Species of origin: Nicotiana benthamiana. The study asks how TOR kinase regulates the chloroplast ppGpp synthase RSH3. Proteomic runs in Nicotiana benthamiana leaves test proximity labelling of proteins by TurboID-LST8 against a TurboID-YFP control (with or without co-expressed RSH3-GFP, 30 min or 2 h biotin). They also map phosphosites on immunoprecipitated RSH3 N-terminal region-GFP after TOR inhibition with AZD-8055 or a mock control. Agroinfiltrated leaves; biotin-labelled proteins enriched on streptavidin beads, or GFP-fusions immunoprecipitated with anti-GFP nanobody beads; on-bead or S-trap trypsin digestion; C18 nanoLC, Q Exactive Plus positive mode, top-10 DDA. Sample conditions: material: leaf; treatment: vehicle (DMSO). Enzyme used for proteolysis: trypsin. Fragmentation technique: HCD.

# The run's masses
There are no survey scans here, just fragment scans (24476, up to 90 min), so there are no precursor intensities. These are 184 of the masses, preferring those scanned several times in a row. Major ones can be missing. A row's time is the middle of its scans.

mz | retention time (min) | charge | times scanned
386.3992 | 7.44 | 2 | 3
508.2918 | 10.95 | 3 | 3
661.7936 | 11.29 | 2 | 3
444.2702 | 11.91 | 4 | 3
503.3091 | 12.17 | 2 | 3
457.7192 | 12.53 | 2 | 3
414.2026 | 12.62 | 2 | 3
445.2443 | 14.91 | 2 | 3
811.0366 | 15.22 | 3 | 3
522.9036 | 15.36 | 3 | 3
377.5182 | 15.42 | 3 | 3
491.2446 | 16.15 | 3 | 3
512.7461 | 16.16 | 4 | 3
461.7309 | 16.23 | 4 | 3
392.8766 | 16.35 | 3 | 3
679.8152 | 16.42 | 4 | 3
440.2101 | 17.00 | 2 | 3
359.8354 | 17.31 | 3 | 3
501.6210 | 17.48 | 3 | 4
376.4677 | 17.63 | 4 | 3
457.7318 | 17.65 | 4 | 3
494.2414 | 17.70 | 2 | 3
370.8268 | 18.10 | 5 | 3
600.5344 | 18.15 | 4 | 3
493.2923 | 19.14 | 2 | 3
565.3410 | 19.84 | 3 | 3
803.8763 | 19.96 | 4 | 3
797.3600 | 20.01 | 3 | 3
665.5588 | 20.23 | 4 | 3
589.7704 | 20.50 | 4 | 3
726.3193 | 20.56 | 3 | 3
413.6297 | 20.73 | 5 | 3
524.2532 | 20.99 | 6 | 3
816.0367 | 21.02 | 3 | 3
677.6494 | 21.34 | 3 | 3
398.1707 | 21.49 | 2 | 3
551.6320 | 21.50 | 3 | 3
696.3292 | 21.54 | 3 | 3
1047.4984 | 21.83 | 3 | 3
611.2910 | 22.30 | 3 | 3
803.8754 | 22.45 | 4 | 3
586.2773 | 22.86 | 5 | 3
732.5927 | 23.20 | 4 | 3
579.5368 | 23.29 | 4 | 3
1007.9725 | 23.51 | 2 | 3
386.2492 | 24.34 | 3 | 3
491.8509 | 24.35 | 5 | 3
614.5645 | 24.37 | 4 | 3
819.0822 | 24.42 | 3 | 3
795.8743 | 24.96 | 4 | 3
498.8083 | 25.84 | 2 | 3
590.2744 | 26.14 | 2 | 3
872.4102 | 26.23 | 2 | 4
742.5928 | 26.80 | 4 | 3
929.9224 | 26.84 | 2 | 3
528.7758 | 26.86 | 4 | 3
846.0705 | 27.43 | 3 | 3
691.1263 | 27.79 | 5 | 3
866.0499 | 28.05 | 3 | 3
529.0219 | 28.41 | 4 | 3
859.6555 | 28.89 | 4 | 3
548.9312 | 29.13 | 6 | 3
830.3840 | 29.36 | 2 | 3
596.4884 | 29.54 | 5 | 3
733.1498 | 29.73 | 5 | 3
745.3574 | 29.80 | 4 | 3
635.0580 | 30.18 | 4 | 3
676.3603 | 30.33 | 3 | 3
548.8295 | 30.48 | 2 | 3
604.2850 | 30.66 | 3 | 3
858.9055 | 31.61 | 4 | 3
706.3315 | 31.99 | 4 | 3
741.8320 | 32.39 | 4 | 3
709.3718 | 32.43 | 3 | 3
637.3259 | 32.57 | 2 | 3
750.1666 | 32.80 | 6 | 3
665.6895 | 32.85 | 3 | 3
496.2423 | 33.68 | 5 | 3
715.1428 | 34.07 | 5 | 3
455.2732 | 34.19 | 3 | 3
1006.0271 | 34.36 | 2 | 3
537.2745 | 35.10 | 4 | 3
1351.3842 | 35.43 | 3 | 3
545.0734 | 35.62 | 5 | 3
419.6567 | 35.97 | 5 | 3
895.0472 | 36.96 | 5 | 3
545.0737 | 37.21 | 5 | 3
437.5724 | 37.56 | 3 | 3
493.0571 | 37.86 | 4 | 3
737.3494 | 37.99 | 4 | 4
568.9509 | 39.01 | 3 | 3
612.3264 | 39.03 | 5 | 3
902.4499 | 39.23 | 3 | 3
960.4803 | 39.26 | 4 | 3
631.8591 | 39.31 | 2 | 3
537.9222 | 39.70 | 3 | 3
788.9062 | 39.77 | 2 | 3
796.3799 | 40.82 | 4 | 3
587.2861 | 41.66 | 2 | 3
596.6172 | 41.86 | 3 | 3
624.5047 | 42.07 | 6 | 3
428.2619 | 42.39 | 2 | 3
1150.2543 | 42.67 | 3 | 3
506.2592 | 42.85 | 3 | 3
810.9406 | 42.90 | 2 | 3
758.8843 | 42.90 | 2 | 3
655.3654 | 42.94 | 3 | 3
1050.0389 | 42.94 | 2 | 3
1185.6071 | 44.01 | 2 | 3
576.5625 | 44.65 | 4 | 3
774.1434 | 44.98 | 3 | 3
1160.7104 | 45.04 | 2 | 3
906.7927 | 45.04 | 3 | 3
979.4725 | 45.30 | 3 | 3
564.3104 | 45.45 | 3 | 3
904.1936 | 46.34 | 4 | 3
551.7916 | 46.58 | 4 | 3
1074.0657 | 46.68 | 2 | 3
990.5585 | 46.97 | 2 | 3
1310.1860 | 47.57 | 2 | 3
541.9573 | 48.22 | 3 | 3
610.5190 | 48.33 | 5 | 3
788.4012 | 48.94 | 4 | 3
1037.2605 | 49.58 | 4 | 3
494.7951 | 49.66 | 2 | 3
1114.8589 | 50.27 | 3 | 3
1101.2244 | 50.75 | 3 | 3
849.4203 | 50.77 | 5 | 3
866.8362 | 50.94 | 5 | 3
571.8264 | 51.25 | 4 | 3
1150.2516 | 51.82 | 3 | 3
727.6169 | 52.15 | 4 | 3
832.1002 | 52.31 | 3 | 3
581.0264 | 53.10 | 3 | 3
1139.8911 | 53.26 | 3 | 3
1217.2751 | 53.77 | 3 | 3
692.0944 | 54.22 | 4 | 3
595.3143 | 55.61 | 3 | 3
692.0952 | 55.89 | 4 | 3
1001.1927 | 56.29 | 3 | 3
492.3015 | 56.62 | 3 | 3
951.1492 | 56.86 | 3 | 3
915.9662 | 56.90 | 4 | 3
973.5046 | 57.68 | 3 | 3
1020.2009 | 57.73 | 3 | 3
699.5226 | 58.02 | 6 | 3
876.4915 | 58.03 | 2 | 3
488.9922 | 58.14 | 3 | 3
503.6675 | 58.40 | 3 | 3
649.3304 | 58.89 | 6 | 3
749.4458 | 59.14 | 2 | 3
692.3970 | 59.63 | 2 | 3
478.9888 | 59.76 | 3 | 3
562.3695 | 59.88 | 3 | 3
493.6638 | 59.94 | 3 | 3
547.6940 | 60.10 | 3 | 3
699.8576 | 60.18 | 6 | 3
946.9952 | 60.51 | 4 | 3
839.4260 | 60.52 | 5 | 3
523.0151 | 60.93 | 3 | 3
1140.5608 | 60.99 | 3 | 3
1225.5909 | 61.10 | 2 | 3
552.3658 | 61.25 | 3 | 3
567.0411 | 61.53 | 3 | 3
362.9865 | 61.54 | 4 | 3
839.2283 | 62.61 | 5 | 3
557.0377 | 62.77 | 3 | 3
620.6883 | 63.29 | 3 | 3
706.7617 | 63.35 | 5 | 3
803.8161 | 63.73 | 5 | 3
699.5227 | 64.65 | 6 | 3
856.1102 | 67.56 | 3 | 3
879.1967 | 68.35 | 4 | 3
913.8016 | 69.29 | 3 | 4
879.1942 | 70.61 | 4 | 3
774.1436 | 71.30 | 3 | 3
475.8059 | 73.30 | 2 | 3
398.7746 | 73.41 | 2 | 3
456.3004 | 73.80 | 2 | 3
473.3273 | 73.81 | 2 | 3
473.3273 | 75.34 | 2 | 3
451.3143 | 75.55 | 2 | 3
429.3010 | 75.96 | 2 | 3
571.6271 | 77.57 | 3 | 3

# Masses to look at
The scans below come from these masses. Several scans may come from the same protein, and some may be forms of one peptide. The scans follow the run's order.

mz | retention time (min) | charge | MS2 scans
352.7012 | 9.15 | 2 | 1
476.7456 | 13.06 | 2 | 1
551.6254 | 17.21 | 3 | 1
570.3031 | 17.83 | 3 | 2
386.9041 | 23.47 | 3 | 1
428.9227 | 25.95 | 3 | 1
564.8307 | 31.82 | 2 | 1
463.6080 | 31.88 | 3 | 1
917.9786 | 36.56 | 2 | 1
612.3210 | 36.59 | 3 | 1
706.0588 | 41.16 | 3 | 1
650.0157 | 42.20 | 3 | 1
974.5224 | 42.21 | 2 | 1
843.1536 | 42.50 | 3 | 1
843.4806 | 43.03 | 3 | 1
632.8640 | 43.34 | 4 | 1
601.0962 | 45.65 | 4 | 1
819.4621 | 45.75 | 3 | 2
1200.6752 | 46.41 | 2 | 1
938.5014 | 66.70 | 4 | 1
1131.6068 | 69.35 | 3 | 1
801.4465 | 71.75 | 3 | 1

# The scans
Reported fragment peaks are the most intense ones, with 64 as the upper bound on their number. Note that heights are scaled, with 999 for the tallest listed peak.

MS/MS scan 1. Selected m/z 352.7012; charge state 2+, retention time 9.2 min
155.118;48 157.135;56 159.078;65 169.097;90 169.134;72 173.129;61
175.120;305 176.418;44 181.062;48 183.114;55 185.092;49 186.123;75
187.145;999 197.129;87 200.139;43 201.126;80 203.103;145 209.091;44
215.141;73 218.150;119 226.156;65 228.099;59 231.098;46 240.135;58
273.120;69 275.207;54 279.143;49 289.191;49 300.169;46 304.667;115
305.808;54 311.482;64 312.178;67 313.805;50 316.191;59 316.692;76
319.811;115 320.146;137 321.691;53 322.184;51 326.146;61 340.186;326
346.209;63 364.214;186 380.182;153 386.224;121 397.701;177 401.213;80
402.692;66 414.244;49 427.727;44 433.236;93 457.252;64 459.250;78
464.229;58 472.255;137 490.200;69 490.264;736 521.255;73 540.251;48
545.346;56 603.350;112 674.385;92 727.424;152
Assignments: 218.150 y2, 289.191 y3, 346.209 y4, 433.236 y5, 490.264 y6, 603.350 y7, 215.141 b2, 200.139 y2-H2O, 201.126 y2-NH3, 472.255 y6-H2O, 197.129 b2-H2O, 187.145 a2, 273.120 int GSGA
Leading candidate: TLGSGAAK
Posterior probability: 99%
Protein: Histone H2A (LOC104249036, A0A1U7YHX2, Nicotiana sylvestris)

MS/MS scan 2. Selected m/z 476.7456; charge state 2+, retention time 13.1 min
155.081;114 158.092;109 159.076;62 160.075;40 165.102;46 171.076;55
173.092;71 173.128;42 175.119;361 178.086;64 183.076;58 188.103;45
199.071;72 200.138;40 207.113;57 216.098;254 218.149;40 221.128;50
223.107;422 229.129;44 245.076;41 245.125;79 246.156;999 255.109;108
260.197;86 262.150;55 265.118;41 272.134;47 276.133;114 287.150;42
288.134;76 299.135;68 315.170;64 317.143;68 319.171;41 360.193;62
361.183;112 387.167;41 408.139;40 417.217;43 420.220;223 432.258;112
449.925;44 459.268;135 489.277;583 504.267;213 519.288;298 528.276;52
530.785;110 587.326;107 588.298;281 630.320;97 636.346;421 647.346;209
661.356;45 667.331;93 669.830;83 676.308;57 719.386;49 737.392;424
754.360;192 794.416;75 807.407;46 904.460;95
Assignments: 175.119 y1, 262.150 y2, 432.258 y4, 489.277 y5, 636.346 y6, 737.392 y7, 216.098 b2, 317.143 b3, 158.092 y1-NH3, 245.125 y2-NH3, 719.386 y7-H2O, 360.193 y7-H2O²⁺, 417.217 y8-H2O²⁺, 199.071 b2-NH3, 299.135 b3-H2O, 188.103 a2, 276.133 int FGA
Leading candidate: TNTFGAVSR
Posterior probability: 99%
Protein: asparagine--tRNA ligase (LOC104239365, A0A1U7XZ96, Nicotiana sylvestris)

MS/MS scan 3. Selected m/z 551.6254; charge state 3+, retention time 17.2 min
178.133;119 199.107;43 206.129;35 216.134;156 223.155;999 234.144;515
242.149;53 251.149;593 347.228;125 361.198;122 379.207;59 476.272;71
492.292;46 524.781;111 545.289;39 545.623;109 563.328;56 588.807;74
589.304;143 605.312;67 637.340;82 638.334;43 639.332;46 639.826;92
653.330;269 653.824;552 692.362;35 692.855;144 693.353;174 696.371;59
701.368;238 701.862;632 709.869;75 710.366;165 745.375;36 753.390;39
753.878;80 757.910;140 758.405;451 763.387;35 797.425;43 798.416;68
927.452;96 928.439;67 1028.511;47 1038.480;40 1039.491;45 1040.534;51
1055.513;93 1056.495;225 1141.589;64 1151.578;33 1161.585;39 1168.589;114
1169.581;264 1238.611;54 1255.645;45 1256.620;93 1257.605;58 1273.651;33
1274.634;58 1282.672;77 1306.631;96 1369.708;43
Assignments: 234.144 y2, 347.228 y3, 476.272 y4, 605.312 y5, 1161.585 y10, 1274.634 y11, 701.862 y12²⁺, 758.405 y13²⁺, 251.149 b2, 379.207 b3, 492.292 b4, 563.328 b5, 524.781 b9²⁺, 589.304 b10²⁺, 1306.631 b11, 653.824 b11²⁺, 710.366 b12²⁺, 753.878 b13²⁺, 216.134 y2-H2O, 692.855 y12-H2O²⁺, 693.353 y12-NH3²⁺, 361.198 b3-H2O, 701.368 b12-H2O²⁺, 745.375 b13-NH3²⁺, 223.155 a2, 545.623 p-H2O³⁺, 242.149 int IQ
Leading candidate: HIQLAVRN[Deamidated]DEELSK
Posterior probability: 90%
Protein: Histone H2A (LOC104249036, A0A1U7YHX2, Nicotiana sylvestris)

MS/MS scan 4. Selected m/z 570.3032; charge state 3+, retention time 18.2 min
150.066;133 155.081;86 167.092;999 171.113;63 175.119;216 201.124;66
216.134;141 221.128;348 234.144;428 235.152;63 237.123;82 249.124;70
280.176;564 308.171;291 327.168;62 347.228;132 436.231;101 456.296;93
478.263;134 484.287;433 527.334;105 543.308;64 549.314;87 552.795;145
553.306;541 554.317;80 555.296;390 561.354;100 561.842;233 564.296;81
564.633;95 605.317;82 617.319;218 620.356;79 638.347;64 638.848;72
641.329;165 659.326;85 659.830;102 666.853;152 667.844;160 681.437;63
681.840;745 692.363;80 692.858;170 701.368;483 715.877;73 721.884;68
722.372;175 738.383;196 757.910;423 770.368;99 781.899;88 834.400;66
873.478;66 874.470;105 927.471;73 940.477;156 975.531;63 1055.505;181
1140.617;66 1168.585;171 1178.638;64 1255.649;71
Relative to scan 3, the neutral mass is about 56.03 Da heavier. The peaks in common include scan 3's y2, y3 and y5. Moved by the same mass, divided by the ion's charge: scan 3's b9²⁺ to 552.795, b10²⁺ to 617.319, b11²⁺ to 681.840, b12²⁺ to 738.383, b13²⁺ to 781.899.
Assignments: 234.144 y2, 347.228 y3, 605.317 y5, 701.368 y12²⁺, 757.910 y13²⁺, 308.171 b2, 436.231 b3, 549.314 b4, 620.356 b5, 552.795 b9²⁺, 617.319 b10²⁺, 681.840 b11²⁺, 738.383 b12²⁺, 781.899 b13²⁺, 216.134 y2-H2O, 1255.649 y11-H2O, 692.363 y12-H2O²⁺, 692.858 y12-NH3²⁺, 167.092 a1, 280.176 a2, 564.296 p-H2O³⁺, 564.633 p-NH3³⁺, 171.113 int AV, 201.124 int LS
Leading candidate: H[Carbamidomethyl]IQLAVRNDEELSK
Posterior probability: 75%
Could also be: [Carbamidomethyl]-HIQLAVRNDEELSK 15%
Protein: Histone H2A (LOC104249036, A0A1U7YHX2, Nicotiana sylvestris)

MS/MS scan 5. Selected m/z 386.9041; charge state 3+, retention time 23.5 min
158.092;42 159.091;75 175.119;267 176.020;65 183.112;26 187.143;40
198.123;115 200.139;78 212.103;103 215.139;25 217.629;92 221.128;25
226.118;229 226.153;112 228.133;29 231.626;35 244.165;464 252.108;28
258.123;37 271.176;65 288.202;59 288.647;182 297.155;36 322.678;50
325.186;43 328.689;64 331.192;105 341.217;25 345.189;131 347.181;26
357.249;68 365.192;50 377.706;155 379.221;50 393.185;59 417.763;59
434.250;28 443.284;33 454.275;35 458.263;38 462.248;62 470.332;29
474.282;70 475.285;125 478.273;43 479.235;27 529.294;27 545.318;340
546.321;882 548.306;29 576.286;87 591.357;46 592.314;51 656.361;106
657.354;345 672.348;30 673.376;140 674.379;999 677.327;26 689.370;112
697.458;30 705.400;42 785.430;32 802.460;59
Assignments: 244.165 y2, 357.249 y3, 470.332 y4, 697.458 y6, 417.763 y7²⁺, 212.103 b2, 325.186 b3, 462.248 b4, 231.626 b4²⁺, 576.286 b5, 288.647 b5²⁺, 689.370 b6, 345.189 b6²⁺, 802.460 b7, 226.153 y2-H2O, 672.348 b6-NH3, 785.430 b7-NH3, 434.250 a4, 341.217 int NLL, 365.192 int NIH, 478.273 int IHNL, 479.235 int NIHN
Leading candidate: PNIHNLLLPK
Posterior probability: 99%
Protein: Histone H2A (LOC104249036, A0A1U7YHX2, Nicotiana sylvestris)

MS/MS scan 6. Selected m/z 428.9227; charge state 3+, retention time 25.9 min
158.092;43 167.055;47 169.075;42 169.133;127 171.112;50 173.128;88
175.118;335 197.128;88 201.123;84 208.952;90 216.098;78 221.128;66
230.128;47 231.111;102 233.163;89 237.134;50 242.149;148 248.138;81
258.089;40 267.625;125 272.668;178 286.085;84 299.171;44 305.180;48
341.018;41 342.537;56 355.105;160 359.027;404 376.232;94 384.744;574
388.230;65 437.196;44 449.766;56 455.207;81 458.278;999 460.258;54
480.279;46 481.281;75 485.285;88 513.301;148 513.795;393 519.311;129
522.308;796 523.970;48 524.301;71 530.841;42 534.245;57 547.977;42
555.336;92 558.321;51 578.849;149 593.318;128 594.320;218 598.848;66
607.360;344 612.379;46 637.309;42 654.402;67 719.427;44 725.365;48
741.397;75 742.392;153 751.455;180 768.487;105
Assignments: 175.118 y1, 768.487 y7, 384.744 y7²⁺, 458.278 y8²⁺, 522.308 y9²⁺, 578.849 y10²⁺, 607.360 y11²⁺, 242.149 b3, 158.092 y1-NH3, 555.336 y5-NH3, 654.402 y6-NH3, 751.455 y7-NH3, 376.232 y7-NH3²⁺, 449.766 y8-NH3²⁺, 513.795 y9-NH3²⁺, 598.848 y11-NH3²⁺, 169.133 int PV-CO, 171.112 int GL, 197.128 int PV, 299.171 int GLQ
Leading candidate: AGLQFPVGRIAR
Posterior probability: 99%
Protein: Histone H2A (LOC104249036, A0A1U7YHX2, Nicotiana sylvestris)

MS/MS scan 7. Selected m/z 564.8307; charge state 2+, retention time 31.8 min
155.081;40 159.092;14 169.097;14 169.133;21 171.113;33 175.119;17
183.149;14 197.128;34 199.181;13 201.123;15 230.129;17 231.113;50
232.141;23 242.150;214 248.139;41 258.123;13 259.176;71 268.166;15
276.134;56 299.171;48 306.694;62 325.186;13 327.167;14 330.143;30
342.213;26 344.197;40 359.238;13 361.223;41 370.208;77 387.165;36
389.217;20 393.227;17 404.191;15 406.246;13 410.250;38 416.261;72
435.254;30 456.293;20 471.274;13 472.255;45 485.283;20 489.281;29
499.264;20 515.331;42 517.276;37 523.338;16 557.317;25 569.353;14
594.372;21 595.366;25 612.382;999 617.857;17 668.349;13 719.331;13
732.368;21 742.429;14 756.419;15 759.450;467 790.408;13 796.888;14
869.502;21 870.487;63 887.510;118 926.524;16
Against scan 6, this peptide measures about 156.10 Da lighter. Recurring here: that scan's b3. Moved by the same mass, divided by the ion's charge: that scan's y7 to 612.382 (y6 here), y7²⁺ to 306.694 (y6²⁺ here).
Assignments: 359.238 y3, 416.261 y4, 515.331 y5, 612.382 y6, 306.694 y6²⁺, 759.450 y7, 887.510 y8, 242.150 b3, 370.208 b4, 517.276 b5, 926.524 b9, 342.213 y3-NH3, 742.429 y7-NH3, 870.487 y8-NH3, 499.264 b5-H2O, 489.281 a5, 169.133 int PV-CO, 171.113 int GL, 197.128 int PV, 248.139 int QF-CO, 276.134 int QF, 299.171 int GLQ, 344.197 int FPV, 389.217 int LQF, 410.250 int PVGR, 472.255 int QFPV, 523.338 int PVGRI
Leading candidate: AGLQFPVGRIA
Posterior probability: 99%
Protein: Histone H2A (LOC104249036, A0A1U7YHX2, Nicotiana sylvestris)

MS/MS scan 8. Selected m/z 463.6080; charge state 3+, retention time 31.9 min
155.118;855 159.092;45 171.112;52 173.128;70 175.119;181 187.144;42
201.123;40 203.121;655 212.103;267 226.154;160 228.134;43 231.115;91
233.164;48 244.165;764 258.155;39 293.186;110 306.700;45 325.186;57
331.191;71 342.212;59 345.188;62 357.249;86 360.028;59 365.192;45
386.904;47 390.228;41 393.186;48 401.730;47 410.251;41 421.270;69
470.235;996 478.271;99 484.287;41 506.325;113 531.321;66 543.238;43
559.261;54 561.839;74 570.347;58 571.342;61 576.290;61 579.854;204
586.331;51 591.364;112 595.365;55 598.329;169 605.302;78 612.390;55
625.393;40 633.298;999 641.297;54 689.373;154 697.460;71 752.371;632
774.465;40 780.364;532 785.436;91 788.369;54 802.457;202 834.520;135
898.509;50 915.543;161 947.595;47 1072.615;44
Against scan 5, this peptide measures about 230.11 Da heavier. Recurring here: that scan's y2, y3 and y6.
Assignments: 244.165 y2, 357.249 y3, 697.460 y6, 834.520 y7, 947.595 y8, 531.321 y9²⁺, 579.854 y10²⁺, 386.904 y10³⁺, 231.115 b2, 226.154 y2-H2O, 571.342 y10-NH3²⁺, 203.121 a2, 325.186 int PNI, 365.192 int NIH, 576.290 int PNIHN, 689.373 int PNIHNL
Leading candidate: VMPNIHNLLLPK
Posterior probability: 99%
Protein: Histone H2A (LOC104249036, A0A1U7YHX2, Nicotiana sylvestris)

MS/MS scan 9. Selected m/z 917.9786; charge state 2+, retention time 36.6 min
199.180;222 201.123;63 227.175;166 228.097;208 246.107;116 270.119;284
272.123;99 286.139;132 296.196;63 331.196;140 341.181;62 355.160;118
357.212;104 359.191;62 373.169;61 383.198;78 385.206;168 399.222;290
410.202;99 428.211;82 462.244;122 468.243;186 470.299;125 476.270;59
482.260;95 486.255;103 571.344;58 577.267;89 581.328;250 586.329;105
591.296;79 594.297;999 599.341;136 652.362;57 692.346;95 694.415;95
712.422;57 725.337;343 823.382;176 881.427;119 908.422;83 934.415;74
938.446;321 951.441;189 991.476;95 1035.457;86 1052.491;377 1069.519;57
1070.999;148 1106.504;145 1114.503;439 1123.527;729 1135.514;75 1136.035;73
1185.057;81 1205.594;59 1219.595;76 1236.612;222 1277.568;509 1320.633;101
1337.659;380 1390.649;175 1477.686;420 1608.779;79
Assignments: 270.119 y2, 383.198 y3, 594.297 y5, 725.337 y6, 881.427 y8, 938.446 y9, 1052.491 y10, 1123.527 y11, 1236.612 y12, 1337.659 y13, 1608.779 y16, 227.175 b2, 399.222 b4, 599.341 b6, 712.422 b7, 577.267 y5-NH3, 1035.457 y10-NH3, 1106.504 y11-NH3, 1219.595 y12-NH3, 1320.633 y13-NH3, 581.328 b6-H2O, 694.415 b7-H2O, 199.180 a2, 571.344 a6, 201.123 int VT, 272.123 int GDV, 286.139 int LGD, 373.169 int GDVT, 385.206 int LGDV, 462.244 int PNIH
Leading candidate: LLGDVTIANGGVMPNIHN
Posterior probability: 99%
Protein: Histone H2A (LOC104249036, A0A1U7YHX2, Nicotiana sylvestris)

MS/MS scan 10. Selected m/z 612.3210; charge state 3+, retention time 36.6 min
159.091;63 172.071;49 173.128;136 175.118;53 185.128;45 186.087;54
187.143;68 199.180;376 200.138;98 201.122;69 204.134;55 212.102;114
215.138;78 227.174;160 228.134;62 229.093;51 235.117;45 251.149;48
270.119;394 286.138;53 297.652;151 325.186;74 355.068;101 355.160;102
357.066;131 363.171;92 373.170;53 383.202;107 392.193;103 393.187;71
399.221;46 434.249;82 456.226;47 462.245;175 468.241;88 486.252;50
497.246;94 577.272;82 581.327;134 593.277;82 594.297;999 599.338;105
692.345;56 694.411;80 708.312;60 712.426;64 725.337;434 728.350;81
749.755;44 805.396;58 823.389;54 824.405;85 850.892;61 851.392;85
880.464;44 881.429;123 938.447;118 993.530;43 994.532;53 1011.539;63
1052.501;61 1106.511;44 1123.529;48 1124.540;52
Same neutral mass as scan 9, at another charge and at about the same time. Recurring here: that scan's y2, y3, y5, y6, y8, y9, y10 and y11.
Assignments: 270.119 y2, 383.202 y3, 497.246 y4, 594.297 y5, 297.652 y5²⁺, 725.337 y6, 363.171 y6²⁺, 824.405 y7, 881.429 y8, 938.447 y9, 1052.501 y10, 1123.529 y11, 227.174 b2, 399.221 b4, 599.338 b6, 712.426 b7, 1011.539 b11, 577.272 y5-NH3, 708.312 y6-NH3, 1106.511 y11-NH3, 581.327 b6-H2O, 694.411 b7-H2O, 993.530 b11-H2O, 199.180 a2, 172.071 int NG, 173.128 int VT-CO, 185.128 int IA, 186.087 int AN, 187.143 int TI-CO, 200.138 int NI-CO, 201.122 int VT, 212.102 int PN, 215.138 int TI, 228.134 int NI, 229.093 int NGG, 251.149 int IH, 286.138 int LGD, 325.186 int PNI, 373.170 int GDVT, 456.226 int MPNI, 462.245 int PNIH, 994.532 b11-H2O M+1, 1124.540 y11 M+1
Leading candidate: LLGDVTIANGGVMPNIHN
Posterior probability: 99%
Protein: Histone H2A (LOC104249036, A0A1U7YHX2, Nicotiana sylvestris)

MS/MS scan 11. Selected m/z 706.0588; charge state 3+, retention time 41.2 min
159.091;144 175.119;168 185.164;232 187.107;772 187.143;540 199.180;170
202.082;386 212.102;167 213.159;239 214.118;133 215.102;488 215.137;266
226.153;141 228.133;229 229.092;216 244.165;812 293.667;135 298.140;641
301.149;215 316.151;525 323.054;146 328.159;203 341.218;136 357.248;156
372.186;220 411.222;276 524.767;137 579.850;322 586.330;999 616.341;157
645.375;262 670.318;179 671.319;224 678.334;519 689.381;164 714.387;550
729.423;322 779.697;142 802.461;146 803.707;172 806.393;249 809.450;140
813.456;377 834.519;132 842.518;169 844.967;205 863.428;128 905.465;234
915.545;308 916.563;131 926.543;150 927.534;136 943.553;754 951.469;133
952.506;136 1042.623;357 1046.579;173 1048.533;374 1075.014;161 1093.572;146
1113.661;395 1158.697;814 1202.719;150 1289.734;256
Against scan 8, the neutral mass is about 727.35 Da heavier. The peaks in common include scan 8's y2, y3, y7 and y10²⁺.
Assignments: 244.165 y2, 357.248 y3, 834.519 y7, 1158.697 y10, 579.850 y10²⁺, 1289.734 y11, 645.375 y11²⁺, 215.102 b2, 316.151 b3, 226.153 y2-H2O, 298.140 b3-H2O, 411.222 b4-H2O, 187.107 a2, 214.118 int GGV, 229.092 int NGG, 328.159 int NGGV, 341.218 int NLL
Leading candidate: DVTIANGGVMPNIHNLLLPK
Posterior probability: 90%
Protein: Histone H2A (LOC104249036, A0A1U7YHX2, Nicotiana sylvestris)

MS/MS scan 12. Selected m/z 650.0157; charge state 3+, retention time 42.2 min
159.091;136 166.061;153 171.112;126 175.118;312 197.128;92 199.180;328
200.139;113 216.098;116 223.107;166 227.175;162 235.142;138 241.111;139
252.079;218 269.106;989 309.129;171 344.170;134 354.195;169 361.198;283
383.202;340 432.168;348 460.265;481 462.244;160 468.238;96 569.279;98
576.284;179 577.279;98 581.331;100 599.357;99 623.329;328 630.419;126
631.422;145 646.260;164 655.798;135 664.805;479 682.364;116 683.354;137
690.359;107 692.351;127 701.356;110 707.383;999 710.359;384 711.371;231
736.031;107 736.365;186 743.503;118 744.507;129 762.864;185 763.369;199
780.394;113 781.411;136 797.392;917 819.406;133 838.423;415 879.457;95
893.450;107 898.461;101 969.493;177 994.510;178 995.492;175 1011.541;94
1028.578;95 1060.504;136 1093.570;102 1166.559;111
Relative to scan 9, the neutral mass is about 113.08 Da heavier. Shared peaks include scan 9's b2. Shifted by that mass: scan 9's y2 to 383.202 (y3 here), y5 to 707.383 (y6 here), y6 to 838.423 (y7 here), y8 to 994.510 (y9 here).
Assignments: 383.202 y3, 707.383 y6, 354.195 y6²⁺, 838.423 y7, 994.510 y9, 227.175 b2, 1011.541 b11, 690.359 y6-NH3, 581.331 b6-H2O, 199.180 a2, 462.244 int PNIH, 576.284 int PNIHN
Leading candidate: LLGDVTIANGGVMPNIHNL
Posterior probability: 90%
Protein: Histone H2A (LOC104249036, A0A1U7YHX2, Nicotiana sylvestris)

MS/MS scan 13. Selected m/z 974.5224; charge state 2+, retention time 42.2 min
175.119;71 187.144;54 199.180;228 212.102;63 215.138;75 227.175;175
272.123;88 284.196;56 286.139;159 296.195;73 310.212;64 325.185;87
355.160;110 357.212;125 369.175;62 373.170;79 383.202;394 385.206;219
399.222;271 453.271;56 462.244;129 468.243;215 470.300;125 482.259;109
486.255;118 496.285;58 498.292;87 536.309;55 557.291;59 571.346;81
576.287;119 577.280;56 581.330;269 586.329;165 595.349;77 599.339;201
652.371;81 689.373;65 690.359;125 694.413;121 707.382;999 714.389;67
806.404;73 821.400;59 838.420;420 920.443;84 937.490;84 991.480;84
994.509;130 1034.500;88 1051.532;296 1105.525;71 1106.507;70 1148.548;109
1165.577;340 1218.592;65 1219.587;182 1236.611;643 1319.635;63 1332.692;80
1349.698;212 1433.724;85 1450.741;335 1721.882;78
Same neutral mass as scan 12, at another charge and at about the same time. Recurring here: that scan's b2, y3, y6, y7 and y9.
Assignments: 383.202 y3, 496.285 y4, 707.382 y6, 838.420 y7, 937.490 y8, 994.509 y9, 1051.532 y10, 1165.577 y11, 1236.611 y12, 1349.698 y13, 1450.741 y14, 227.175 b2, 284.196 b3, 399.222 b4, 498.292 b5, 599.339 b6, 690.359 y6-NH3, 821.400 y7-NH3, 1034.500 y10-NH3, 1148.548 y11-NH3, 1219.587 y12-NH3, 1433.724 y14-NH3, 581.330 b6-H2O, 694.413 b7-H2O, 199.180 a2, 470.300 a5, 571.346 a6, 187.144 int TI-CO, 212.102 int PN, 215.138 int TI, 272.123 int GDV, 286.139 int LGD, 325.185 int PNI, 373.170 int GDVT, 385.206 int LGDV, 462.244 int PNIH, 576.287 int PNIHN
Leading candidate: LLGDVTIANGGVMPNIHNL
Posterior probability: 99%
Protein: Histone H2A (LOC104249036, A0A1U7YHX2, Nicotiana sylvestris)

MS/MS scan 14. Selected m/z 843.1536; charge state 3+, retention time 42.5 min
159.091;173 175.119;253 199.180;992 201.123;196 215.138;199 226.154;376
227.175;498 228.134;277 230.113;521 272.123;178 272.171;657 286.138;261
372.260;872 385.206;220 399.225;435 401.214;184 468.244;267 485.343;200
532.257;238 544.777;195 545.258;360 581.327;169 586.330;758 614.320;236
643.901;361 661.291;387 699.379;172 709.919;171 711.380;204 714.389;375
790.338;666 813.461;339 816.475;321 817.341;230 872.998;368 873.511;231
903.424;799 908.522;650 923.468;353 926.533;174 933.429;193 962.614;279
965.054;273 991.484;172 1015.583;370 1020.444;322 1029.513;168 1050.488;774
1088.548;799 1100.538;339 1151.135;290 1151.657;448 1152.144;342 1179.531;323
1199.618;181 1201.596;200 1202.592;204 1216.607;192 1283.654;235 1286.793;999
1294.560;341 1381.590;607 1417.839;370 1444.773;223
Compared with scan 13, this peptide measures about 579.41 Da heavier. The peaks in common include that scan's b2 and b4. Shifted by that mass: scan 13's y3 to 962.614 (y8 here), y6 to 1286.793 (y11 here), y7 to 1417.839 (y12 here).
Assignments: 372.260 y3, 485.343 y4, 962.614 y8, 1286.793 y11, 643.901 y11²⁺, 1417.839 y12, 872.998 y16²⁺, 908.522 y17²⁺, 965.054 y18²⁺, 1015.583 y19²⁺, 1151.135 y22²⁺, 227.175 b2, 399.225 b4, 581.327 b6-H2O, 199.180 a2, 272.123 int GDV, 286.138 int LGD, 385.206 int LGDV
Leading candidate: LLGDVTIANGGVMPNIHNLLLPKK
Posterior probability: 90%
Protein: Histone H2A (LOC104249036, A0A1U7YHX2, Nicotiana sylvestris)

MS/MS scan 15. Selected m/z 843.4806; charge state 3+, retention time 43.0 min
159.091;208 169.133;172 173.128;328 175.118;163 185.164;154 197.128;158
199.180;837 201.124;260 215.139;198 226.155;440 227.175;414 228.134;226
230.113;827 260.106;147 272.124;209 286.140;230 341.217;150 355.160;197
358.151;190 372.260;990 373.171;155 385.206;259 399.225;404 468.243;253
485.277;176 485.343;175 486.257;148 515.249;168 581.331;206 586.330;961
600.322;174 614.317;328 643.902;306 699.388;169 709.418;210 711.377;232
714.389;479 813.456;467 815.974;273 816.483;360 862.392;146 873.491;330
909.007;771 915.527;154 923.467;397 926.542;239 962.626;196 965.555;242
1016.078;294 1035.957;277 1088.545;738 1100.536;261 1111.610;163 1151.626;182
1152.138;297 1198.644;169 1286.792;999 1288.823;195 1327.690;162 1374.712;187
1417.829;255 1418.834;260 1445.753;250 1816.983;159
Relative to scan 14, the neutral mass is about 0.98 Da heavier. The peaks in common include scan 14's b2, b4, y3, y4, y8, y11, y11²⁺ and y12. Shifted by that mass, divided by the ion's charge: that scan's y16²⁺ to 873.491, y17²⁺ to 909.007, y18²⁺ to 965.555, y19²⁺ to 1016.078, y22²⁺ to 1151.626.
Assignments: 372.260 y3, 485.343 y4, 962.626 y8, 1286.792 y11, 643.902 y11²⁺, 1417.829 y12, 709.418 y12²⁺, 815.974 y15²⁺, 873.491 y16²⁺, 1816.983 y17, 909.007 y17²⁺, 965.555 y18²⁺, 1016.078 y19²⁺, 1151.626 y22²⁺, 227.175 b2, 399.225 b4, 1111.610 b12, 581.331 b6-H2O, 199.180 a2, 272.124 int GDV, 286.140 int LGD, 341.217 int NLL, 373.171 int GDVT, 385.206 int LGDV, 816.483 y15²⁺ M+1, 1418.834 y12 M+1
Leading candidate: LLGDVTIAN[Deamidated]GGVMPNIHNLLLPKK
Posterior probability: 99%
Protein: Histone H2A (LOC104249036, A0A1U7YHX2, Nicotiana sylvestris)

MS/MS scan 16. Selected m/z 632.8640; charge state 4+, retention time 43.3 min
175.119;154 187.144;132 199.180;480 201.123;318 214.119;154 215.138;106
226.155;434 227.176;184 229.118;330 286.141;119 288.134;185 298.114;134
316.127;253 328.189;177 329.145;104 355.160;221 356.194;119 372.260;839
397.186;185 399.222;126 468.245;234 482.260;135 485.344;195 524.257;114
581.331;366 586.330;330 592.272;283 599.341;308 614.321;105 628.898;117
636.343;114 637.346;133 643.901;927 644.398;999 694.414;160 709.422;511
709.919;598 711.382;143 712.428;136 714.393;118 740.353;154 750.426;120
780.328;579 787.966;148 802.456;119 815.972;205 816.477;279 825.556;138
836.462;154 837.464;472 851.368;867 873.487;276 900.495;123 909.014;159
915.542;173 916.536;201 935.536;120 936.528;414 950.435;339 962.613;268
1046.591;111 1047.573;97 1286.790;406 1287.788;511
The same neutral mass as scan 15, in a different charge state and at about the same time. A modification may sit on another residue here, which would move the fragments between the two sites. The peaks in common include that scan's b2, b4, y3, y4, y8, y16²⁺ and y17²⁺.
Assignments: 372.260 y3, 485.344 y4, 825.556 y7, 962.613 y8, 1287.788 y11, 644.398 y11²⁺, 709.919 y12²⁺, 787.966 y14²⁺, 816.477 y15²⁺, 873.487 y16²⁺, 909.014 y17²⁺, 227.176 b2, 399.222 b4, 599.341 b6, 712.428 b7, 900.495 y17-NH3²⁺, 581.331 b6-H2O, 694.414 b7-H2O, 936.528 b10-H2O, 199.180 a2, 214.119 int GGV, 286.141 int LGD, 356.194 int IANG
Leading candidate: LLGDVTIANGGVMPN[Deamidated]IHNLLLPKK
Posterior probability: 80%
Could also be: LLGDVTIAN[Deamidated]GGVMPNIHNLLLPKK 15%
Protein: Histone H2A (LOC104249036, A0A1U7YHX2, Nicotiana sylvestris)

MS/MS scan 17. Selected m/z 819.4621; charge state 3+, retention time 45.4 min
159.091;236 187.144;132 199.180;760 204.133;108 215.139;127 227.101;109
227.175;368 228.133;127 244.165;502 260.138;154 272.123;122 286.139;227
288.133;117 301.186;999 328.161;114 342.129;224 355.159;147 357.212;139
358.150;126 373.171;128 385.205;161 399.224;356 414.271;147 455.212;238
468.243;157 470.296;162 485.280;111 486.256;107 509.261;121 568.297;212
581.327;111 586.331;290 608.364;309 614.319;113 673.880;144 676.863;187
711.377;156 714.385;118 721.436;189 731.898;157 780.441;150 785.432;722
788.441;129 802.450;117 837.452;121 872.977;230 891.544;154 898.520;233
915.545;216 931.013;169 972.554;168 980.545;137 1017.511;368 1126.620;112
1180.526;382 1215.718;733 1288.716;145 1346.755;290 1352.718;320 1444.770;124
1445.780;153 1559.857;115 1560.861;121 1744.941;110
Assignments: no ion series assigned
Leading candidate: unidentified

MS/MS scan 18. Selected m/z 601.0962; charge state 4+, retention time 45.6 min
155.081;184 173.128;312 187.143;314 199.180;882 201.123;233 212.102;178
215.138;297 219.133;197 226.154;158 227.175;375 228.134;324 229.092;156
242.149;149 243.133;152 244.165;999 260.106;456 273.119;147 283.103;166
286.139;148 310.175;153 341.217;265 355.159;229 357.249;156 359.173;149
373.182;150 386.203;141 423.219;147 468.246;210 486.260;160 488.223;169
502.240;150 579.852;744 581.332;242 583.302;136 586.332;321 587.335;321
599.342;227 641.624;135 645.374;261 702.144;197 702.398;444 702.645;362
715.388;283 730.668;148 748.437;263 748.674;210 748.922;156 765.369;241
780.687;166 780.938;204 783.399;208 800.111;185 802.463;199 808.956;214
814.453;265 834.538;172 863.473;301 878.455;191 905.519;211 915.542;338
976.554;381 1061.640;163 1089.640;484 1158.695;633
Assignments: 244.165 y2, 357.249 y3, 1061.640 y9, 1158.695 y10, 579.852 y10²⁺, 645.374 y11²⁺, 808.956 y15²⁺, 227.175 b2, 599.342 b6, 226.154 y2-H2O, 581.332 b6-H2O, 199.180 a2, 229.092 int NGG, 286.139 int LGD, 341.217 int NLL
Leading candidate: LLGDVTIANGGVMPNIHNLLLPK at M+2
Posterior probability: 90%
Protein: Histone H2A (LOC104249036, A0A1U7YHX2, Nicotiana sylvestris)

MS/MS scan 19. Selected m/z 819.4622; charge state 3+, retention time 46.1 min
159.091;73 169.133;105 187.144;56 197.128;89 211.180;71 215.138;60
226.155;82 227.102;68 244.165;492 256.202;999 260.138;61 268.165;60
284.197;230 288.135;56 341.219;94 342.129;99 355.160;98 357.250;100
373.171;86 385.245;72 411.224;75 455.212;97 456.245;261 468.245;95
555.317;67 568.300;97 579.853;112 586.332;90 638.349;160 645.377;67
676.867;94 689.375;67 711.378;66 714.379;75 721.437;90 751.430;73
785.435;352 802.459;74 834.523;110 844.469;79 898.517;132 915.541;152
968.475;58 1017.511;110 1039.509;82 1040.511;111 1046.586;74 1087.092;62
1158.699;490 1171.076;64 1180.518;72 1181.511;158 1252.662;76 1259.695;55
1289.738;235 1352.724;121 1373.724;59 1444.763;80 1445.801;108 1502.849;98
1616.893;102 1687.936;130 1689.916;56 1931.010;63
Compared with scan 11, this peptide measures about 340.21 Da heavier. Shared peaks include scan 11's y2, y3, y7, y10, y10²⁺, y11 and y11²⁺. Moved by the same mass: scan 11's b2 to 555.317 (b5 here).
Assignments: 244.165 y2, 357.250 y3, 834.523 y7, 1158.699 y10, 579.853 y10²⁺, 1289.738 y11, 645.377 y11²⁺, 1502.849 y14, 1616.893 y15, 1687.936 y16, 844.469 y16²⁺, 1087.092 y21²⁺, 284.197 b2, 341.219 b3, 456.245 b4, 555.317 b5, 226.155 y2-H2O, 638.349 b6-H2O, 751.430 b7-H2O, 256.202 a2, 187.144 int TI-CO, 197.128 int TI-H2O, 215.138 int TI, 373.171 int GDVT, 385.245 int VTIA, 689.375 int PNIHNL
Leading candidate: [Carbamidomethyl]-LLGDVTIANGGVMPNIHNLLLPK
Posterior probability: 65%
Protein: Histone H2A (LOC104249036, A0A1U7YHX2, Nicotiana sylvestris), if the peptide is right

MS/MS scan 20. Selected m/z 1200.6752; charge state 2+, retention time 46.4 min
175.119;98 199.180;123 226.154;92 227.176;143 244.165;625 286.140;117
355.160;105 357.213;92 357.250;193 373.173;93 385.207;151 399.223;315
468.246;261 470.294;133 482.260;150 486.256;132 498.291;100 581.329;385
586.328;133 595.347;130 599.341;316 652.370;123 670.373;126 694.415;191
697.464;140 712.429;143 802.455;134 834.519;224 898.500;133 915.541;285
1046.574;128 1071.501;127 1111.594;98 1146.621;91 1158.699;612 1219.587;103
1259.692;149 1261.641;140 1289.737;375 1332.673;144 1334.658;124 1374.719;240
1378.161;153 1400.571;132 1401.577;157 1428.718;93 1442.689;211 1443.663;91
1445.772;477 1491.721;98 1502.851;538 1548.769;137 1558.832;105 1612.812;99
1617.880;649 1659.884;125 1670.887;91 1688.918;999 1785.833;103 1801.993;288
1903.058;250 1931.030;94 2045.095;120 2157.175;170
Against scan 15, this peptide measures about 128.08 Da lighter. The peaks in common include scan 15's b2, b4 and b12. Moved by the same mass: scan 15's y4 to 357.250 (y3 here), y11 to 1158.699 (y10 here), y12 to 1289.737 (y11 here), y17 to 1688.918 (y16 here).
Assignments: 244.165 y2, 357.250 y3, 697.464 y6, 834.519 y7, 1158.699 y10, 1289.737 y11, 1502.851 y14, 1617.880 y15, 1688.918 y16, 1801.993 y17, 1903.058 y18, 227.176 b2, 399.223 b4, 498.291 b5, 599.341 b6, 712.429 b7, 898.500 b9, 1111.594 b12, 1931.030 b19, 2157.175 b21, 226.154 y2-H2O, 581.329 b6-H2O, 694.415 b7-H2O, 199.180 a2, 470.294 a5, 286.140 int LGD, 373.173 int GDVT, 385.207 int LGDV
Leading candidate: LLGDVTIAN[Deamidated]GGVMPNIHNLLLPK
Posterior probability: 99%
Protein: Histone H2A (LOC104249036, A0A1U7YHX2, Nicotiana sylvestris)

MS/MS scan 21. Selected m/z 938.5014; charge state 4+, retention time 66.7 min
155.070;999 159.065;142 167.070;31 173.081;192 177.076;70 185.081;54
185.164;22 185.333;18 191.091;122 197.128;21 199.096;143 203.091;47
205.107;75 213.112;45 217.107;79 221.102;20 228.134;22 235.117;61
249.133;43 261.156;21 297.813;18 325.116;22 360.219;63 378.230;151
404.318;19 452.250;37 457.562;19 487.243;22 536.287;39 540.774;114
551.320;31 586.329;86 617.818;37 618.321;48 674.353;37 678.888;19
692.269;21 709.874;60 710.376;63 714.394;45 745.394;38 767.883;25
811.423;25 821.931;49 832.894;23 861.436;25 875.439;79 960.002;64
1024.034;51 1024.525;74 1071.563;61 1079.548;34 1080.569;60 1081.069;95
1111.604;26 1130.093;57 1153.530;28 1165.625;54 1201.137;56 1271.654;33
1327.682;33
Assignments: 261.156 y2, 674.353 y6, 1271.654 y12, 1024.034 y19²⁺, 1080.569 y20²⁺, 1130.093 y21²⁺, 1165.625 y22²⁺, 1201.137 y23²⁺, 875.439 b9, 1071.563 b11, 536.287 b11²⁺, 617.818 b12²⁺, 709.874 b14²⁺, 745.394 b15²⁺, 1081.069 b21-NH3²⁺, 618.321 b12²⁺ M+1, 710.376 b14²⁺ M+1
Leading candidate: YAERVGAGAPVYLAAVLEYLAAEVLELAGNAARDNK at M+3
Posterior probability: 90%
Protein: Histone H2A (LOC104249036, A0A1U7YHX2, Nicotiana sylvestris)

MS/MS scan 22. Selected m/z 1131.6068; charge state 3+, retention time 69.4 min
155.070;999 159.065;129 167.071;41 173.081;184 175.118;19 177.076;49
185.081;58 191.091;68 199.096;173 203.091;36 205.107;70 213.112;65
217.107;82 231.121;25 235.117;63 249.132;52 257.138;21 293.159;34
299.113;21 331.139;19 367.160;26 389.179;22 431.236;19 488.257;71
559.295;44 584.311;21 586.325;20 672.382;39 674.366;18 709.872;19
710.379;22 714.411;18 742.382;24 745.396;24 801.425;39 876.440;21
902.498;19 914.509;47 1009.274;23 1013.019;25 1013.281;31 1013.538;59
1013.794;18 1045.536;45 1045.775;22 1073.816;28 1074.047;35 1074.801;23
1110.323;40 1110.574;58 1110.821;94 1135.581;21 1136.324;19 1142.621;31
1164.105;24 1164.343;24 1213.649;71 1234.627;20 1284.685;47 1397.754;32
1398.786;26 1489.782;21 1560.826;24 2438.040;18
Assignments: 175.118 y1, 431.236 y4, 488.257 y5, 559.295 y6, 672.382 y7, 801.425 y8, 914.509 y9, 1142.621 y11, 1213.649 y12, 1284.685 y13, 1397.754 y14, 1560.826 y15, 1234.627 b12, 674.366 b13²⁺, 709.872 b14²⁺, 1489.782 b15, 745.396 b15²⁺, 1013.538 y20-H2O²⁺, 1045.536 b20-NH3²⁺, 710.379 b14²⁺ M+1
Leading candidate: YAERVGAGAPVYLAAVLEYLAAEVLELAGNAAR at M+2
Posterior probability: 99%
Protein: Histone H2A (LOC104249036, A0A1U7YHX2, Nicotiana sylvestris)

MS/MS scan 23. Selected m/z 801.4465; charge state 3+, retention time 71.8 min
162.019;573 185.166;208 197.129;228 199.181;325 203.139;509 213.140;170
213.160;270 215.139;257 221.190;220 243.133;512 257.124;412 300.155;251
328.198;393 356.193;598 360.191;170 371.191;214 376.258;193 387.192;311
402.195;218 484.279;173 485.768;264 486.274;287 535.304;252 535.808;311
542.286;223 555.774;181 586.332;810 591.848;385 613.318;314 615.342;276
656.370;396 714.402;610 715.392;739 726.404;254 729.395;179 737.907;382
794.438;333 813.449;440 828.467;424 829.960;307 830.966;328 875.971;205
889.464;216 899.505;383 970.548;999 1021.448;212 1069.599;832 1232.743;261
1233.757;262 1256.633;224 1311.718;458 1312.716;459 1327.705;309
Assignments: 203.139 y2, 356.193 b5, 828.467 b9, 899.505 b10, 970.548 b11, 1069.599 b12, 1311.718 b14, 726.404 y7-H2O, 328.198 a5, 257.124 int GAGA, 300.155 int AEV, 360.191 int PVY, 371.191 int AAEV, 1312.716 b14 M+1
Leading candidate: VGAGAPVYLAAVLEYLAAEVLELA
Posterior probability: 90%
Protein: Histone H2A (LOC104249036, A0A1U7YHX2, Nicotiana sylvestris)

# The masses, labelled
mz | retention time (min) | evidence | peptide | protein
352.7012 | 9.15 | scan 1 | TLGSGAAK | Histone H2A (A0A1U7YHX2)
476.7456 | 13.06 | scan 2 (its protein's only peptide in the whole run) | TNTFGAVSR | asparagine--tRNA ligase (A0A1U7XZ96) (rests on one peptide)
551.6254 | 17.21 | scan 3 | HIQLAVRN[Deamidated]DEELSK | Histone H2A (A0A1U7YHX2)
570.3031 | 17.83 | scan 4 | H[Carbamidomethyl]IQLAVRNDEELSK (site uncertain) | Histone H2A (A0A1U7YHX2)
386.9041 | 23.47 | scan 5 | PNIHNLLLPK | Histone H2A (A0A1U7YHX2)
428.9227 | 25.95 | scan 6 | AGLQFPVGRIAR | Histone H2A (A0A1U7YHX2)
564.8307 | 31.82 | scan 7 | AGLQFPVGRIA | Histone H2A (A0A1U7YHX2)
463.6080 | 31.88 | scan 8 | VMPNIHNLLLPK | Histone H2A (A0A1U7YHX2)
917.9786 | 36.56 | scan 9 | LLGDVTIANGGVMPNIHN | Histone H2A (A0A1U7YHX2)
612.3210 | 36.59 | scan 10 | LLGDVTIANGGVMPNIHN | Histone H2A (A0A1U7YHX2)
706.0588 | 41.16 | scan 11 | DVTIANGGVMPNIHNLLLPK | Histone H2A (A0A1U7YHX2)
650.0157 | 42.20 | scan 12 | LLGDVTIANGGVMPNIHNL | Histone H2A (A0A1U7YHX2)
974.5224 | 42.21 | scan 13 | LLGDVTIANGGVMPNIHNL | Histone H2A (A0A1U7YHX2)
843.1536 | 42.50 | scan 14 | LLGDVTIANGGVMPNIHNLLLPKK | Histone H2A (A0A1U7YHX2)
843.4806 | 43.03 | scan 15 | LLGDVTIAN[Deamidated]GGVMPNIHNLLLPKK | Histone H2A (A0A1U7YHX2)
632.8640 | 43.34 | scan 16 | LLGDVTIANGGVMPN[Deamidated]IHNLLLPKK (site uncertain) | Histone H2A (A0A1U7YHX2)
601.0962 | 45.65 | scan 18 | LLGDVTIANGGVMPNIHNLLLPK at M+2 | Histone H2A (A0A1U7YHX2)
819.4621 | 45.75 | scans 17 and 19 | [Carbamidomethyl]-LLGDVTIANGGVMPNIHNLLLPK (uncertain) | Histone H2A (A0A1U7YHX2), if the peptide is right
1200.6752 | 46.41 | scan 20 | LLGDVTIAN[Deamidated]GGVMPNIHNLLLPK | Histone H2A (A0A1U7YHX2)
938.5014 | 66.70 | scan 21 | YAERVGAGAPVYLAAVLEYLAAEVLELAGNAARDNK at M+3 | Histone H2A (A0A1U7YHX2)
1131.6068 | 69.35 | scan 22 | YAERVGAGAPVYLAAVLEYLAAEVLELAGNAAR at M+2 | Histone H2A (A0A1U7YHX2)
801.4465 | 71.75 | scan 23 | VGAGAPVYLAAVLEYLAAEVLELA | Histone H2A (A0A1U7YHX2)

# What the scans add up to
- Scans 1, 3, 4, 5, 6, 7, 8, 9, 10, 11, 12, 13, 14, 15, 16, 18, 20, 21, 22 and 23: 14 peptides of Histone H2A (LOC104249036, A0A1U7YHX2, Nicotiana sylvestris). These scans cover residues 7-14, 23-34, 41-76 and 84-121 of its 133 residues. Scan 19 may belong here too.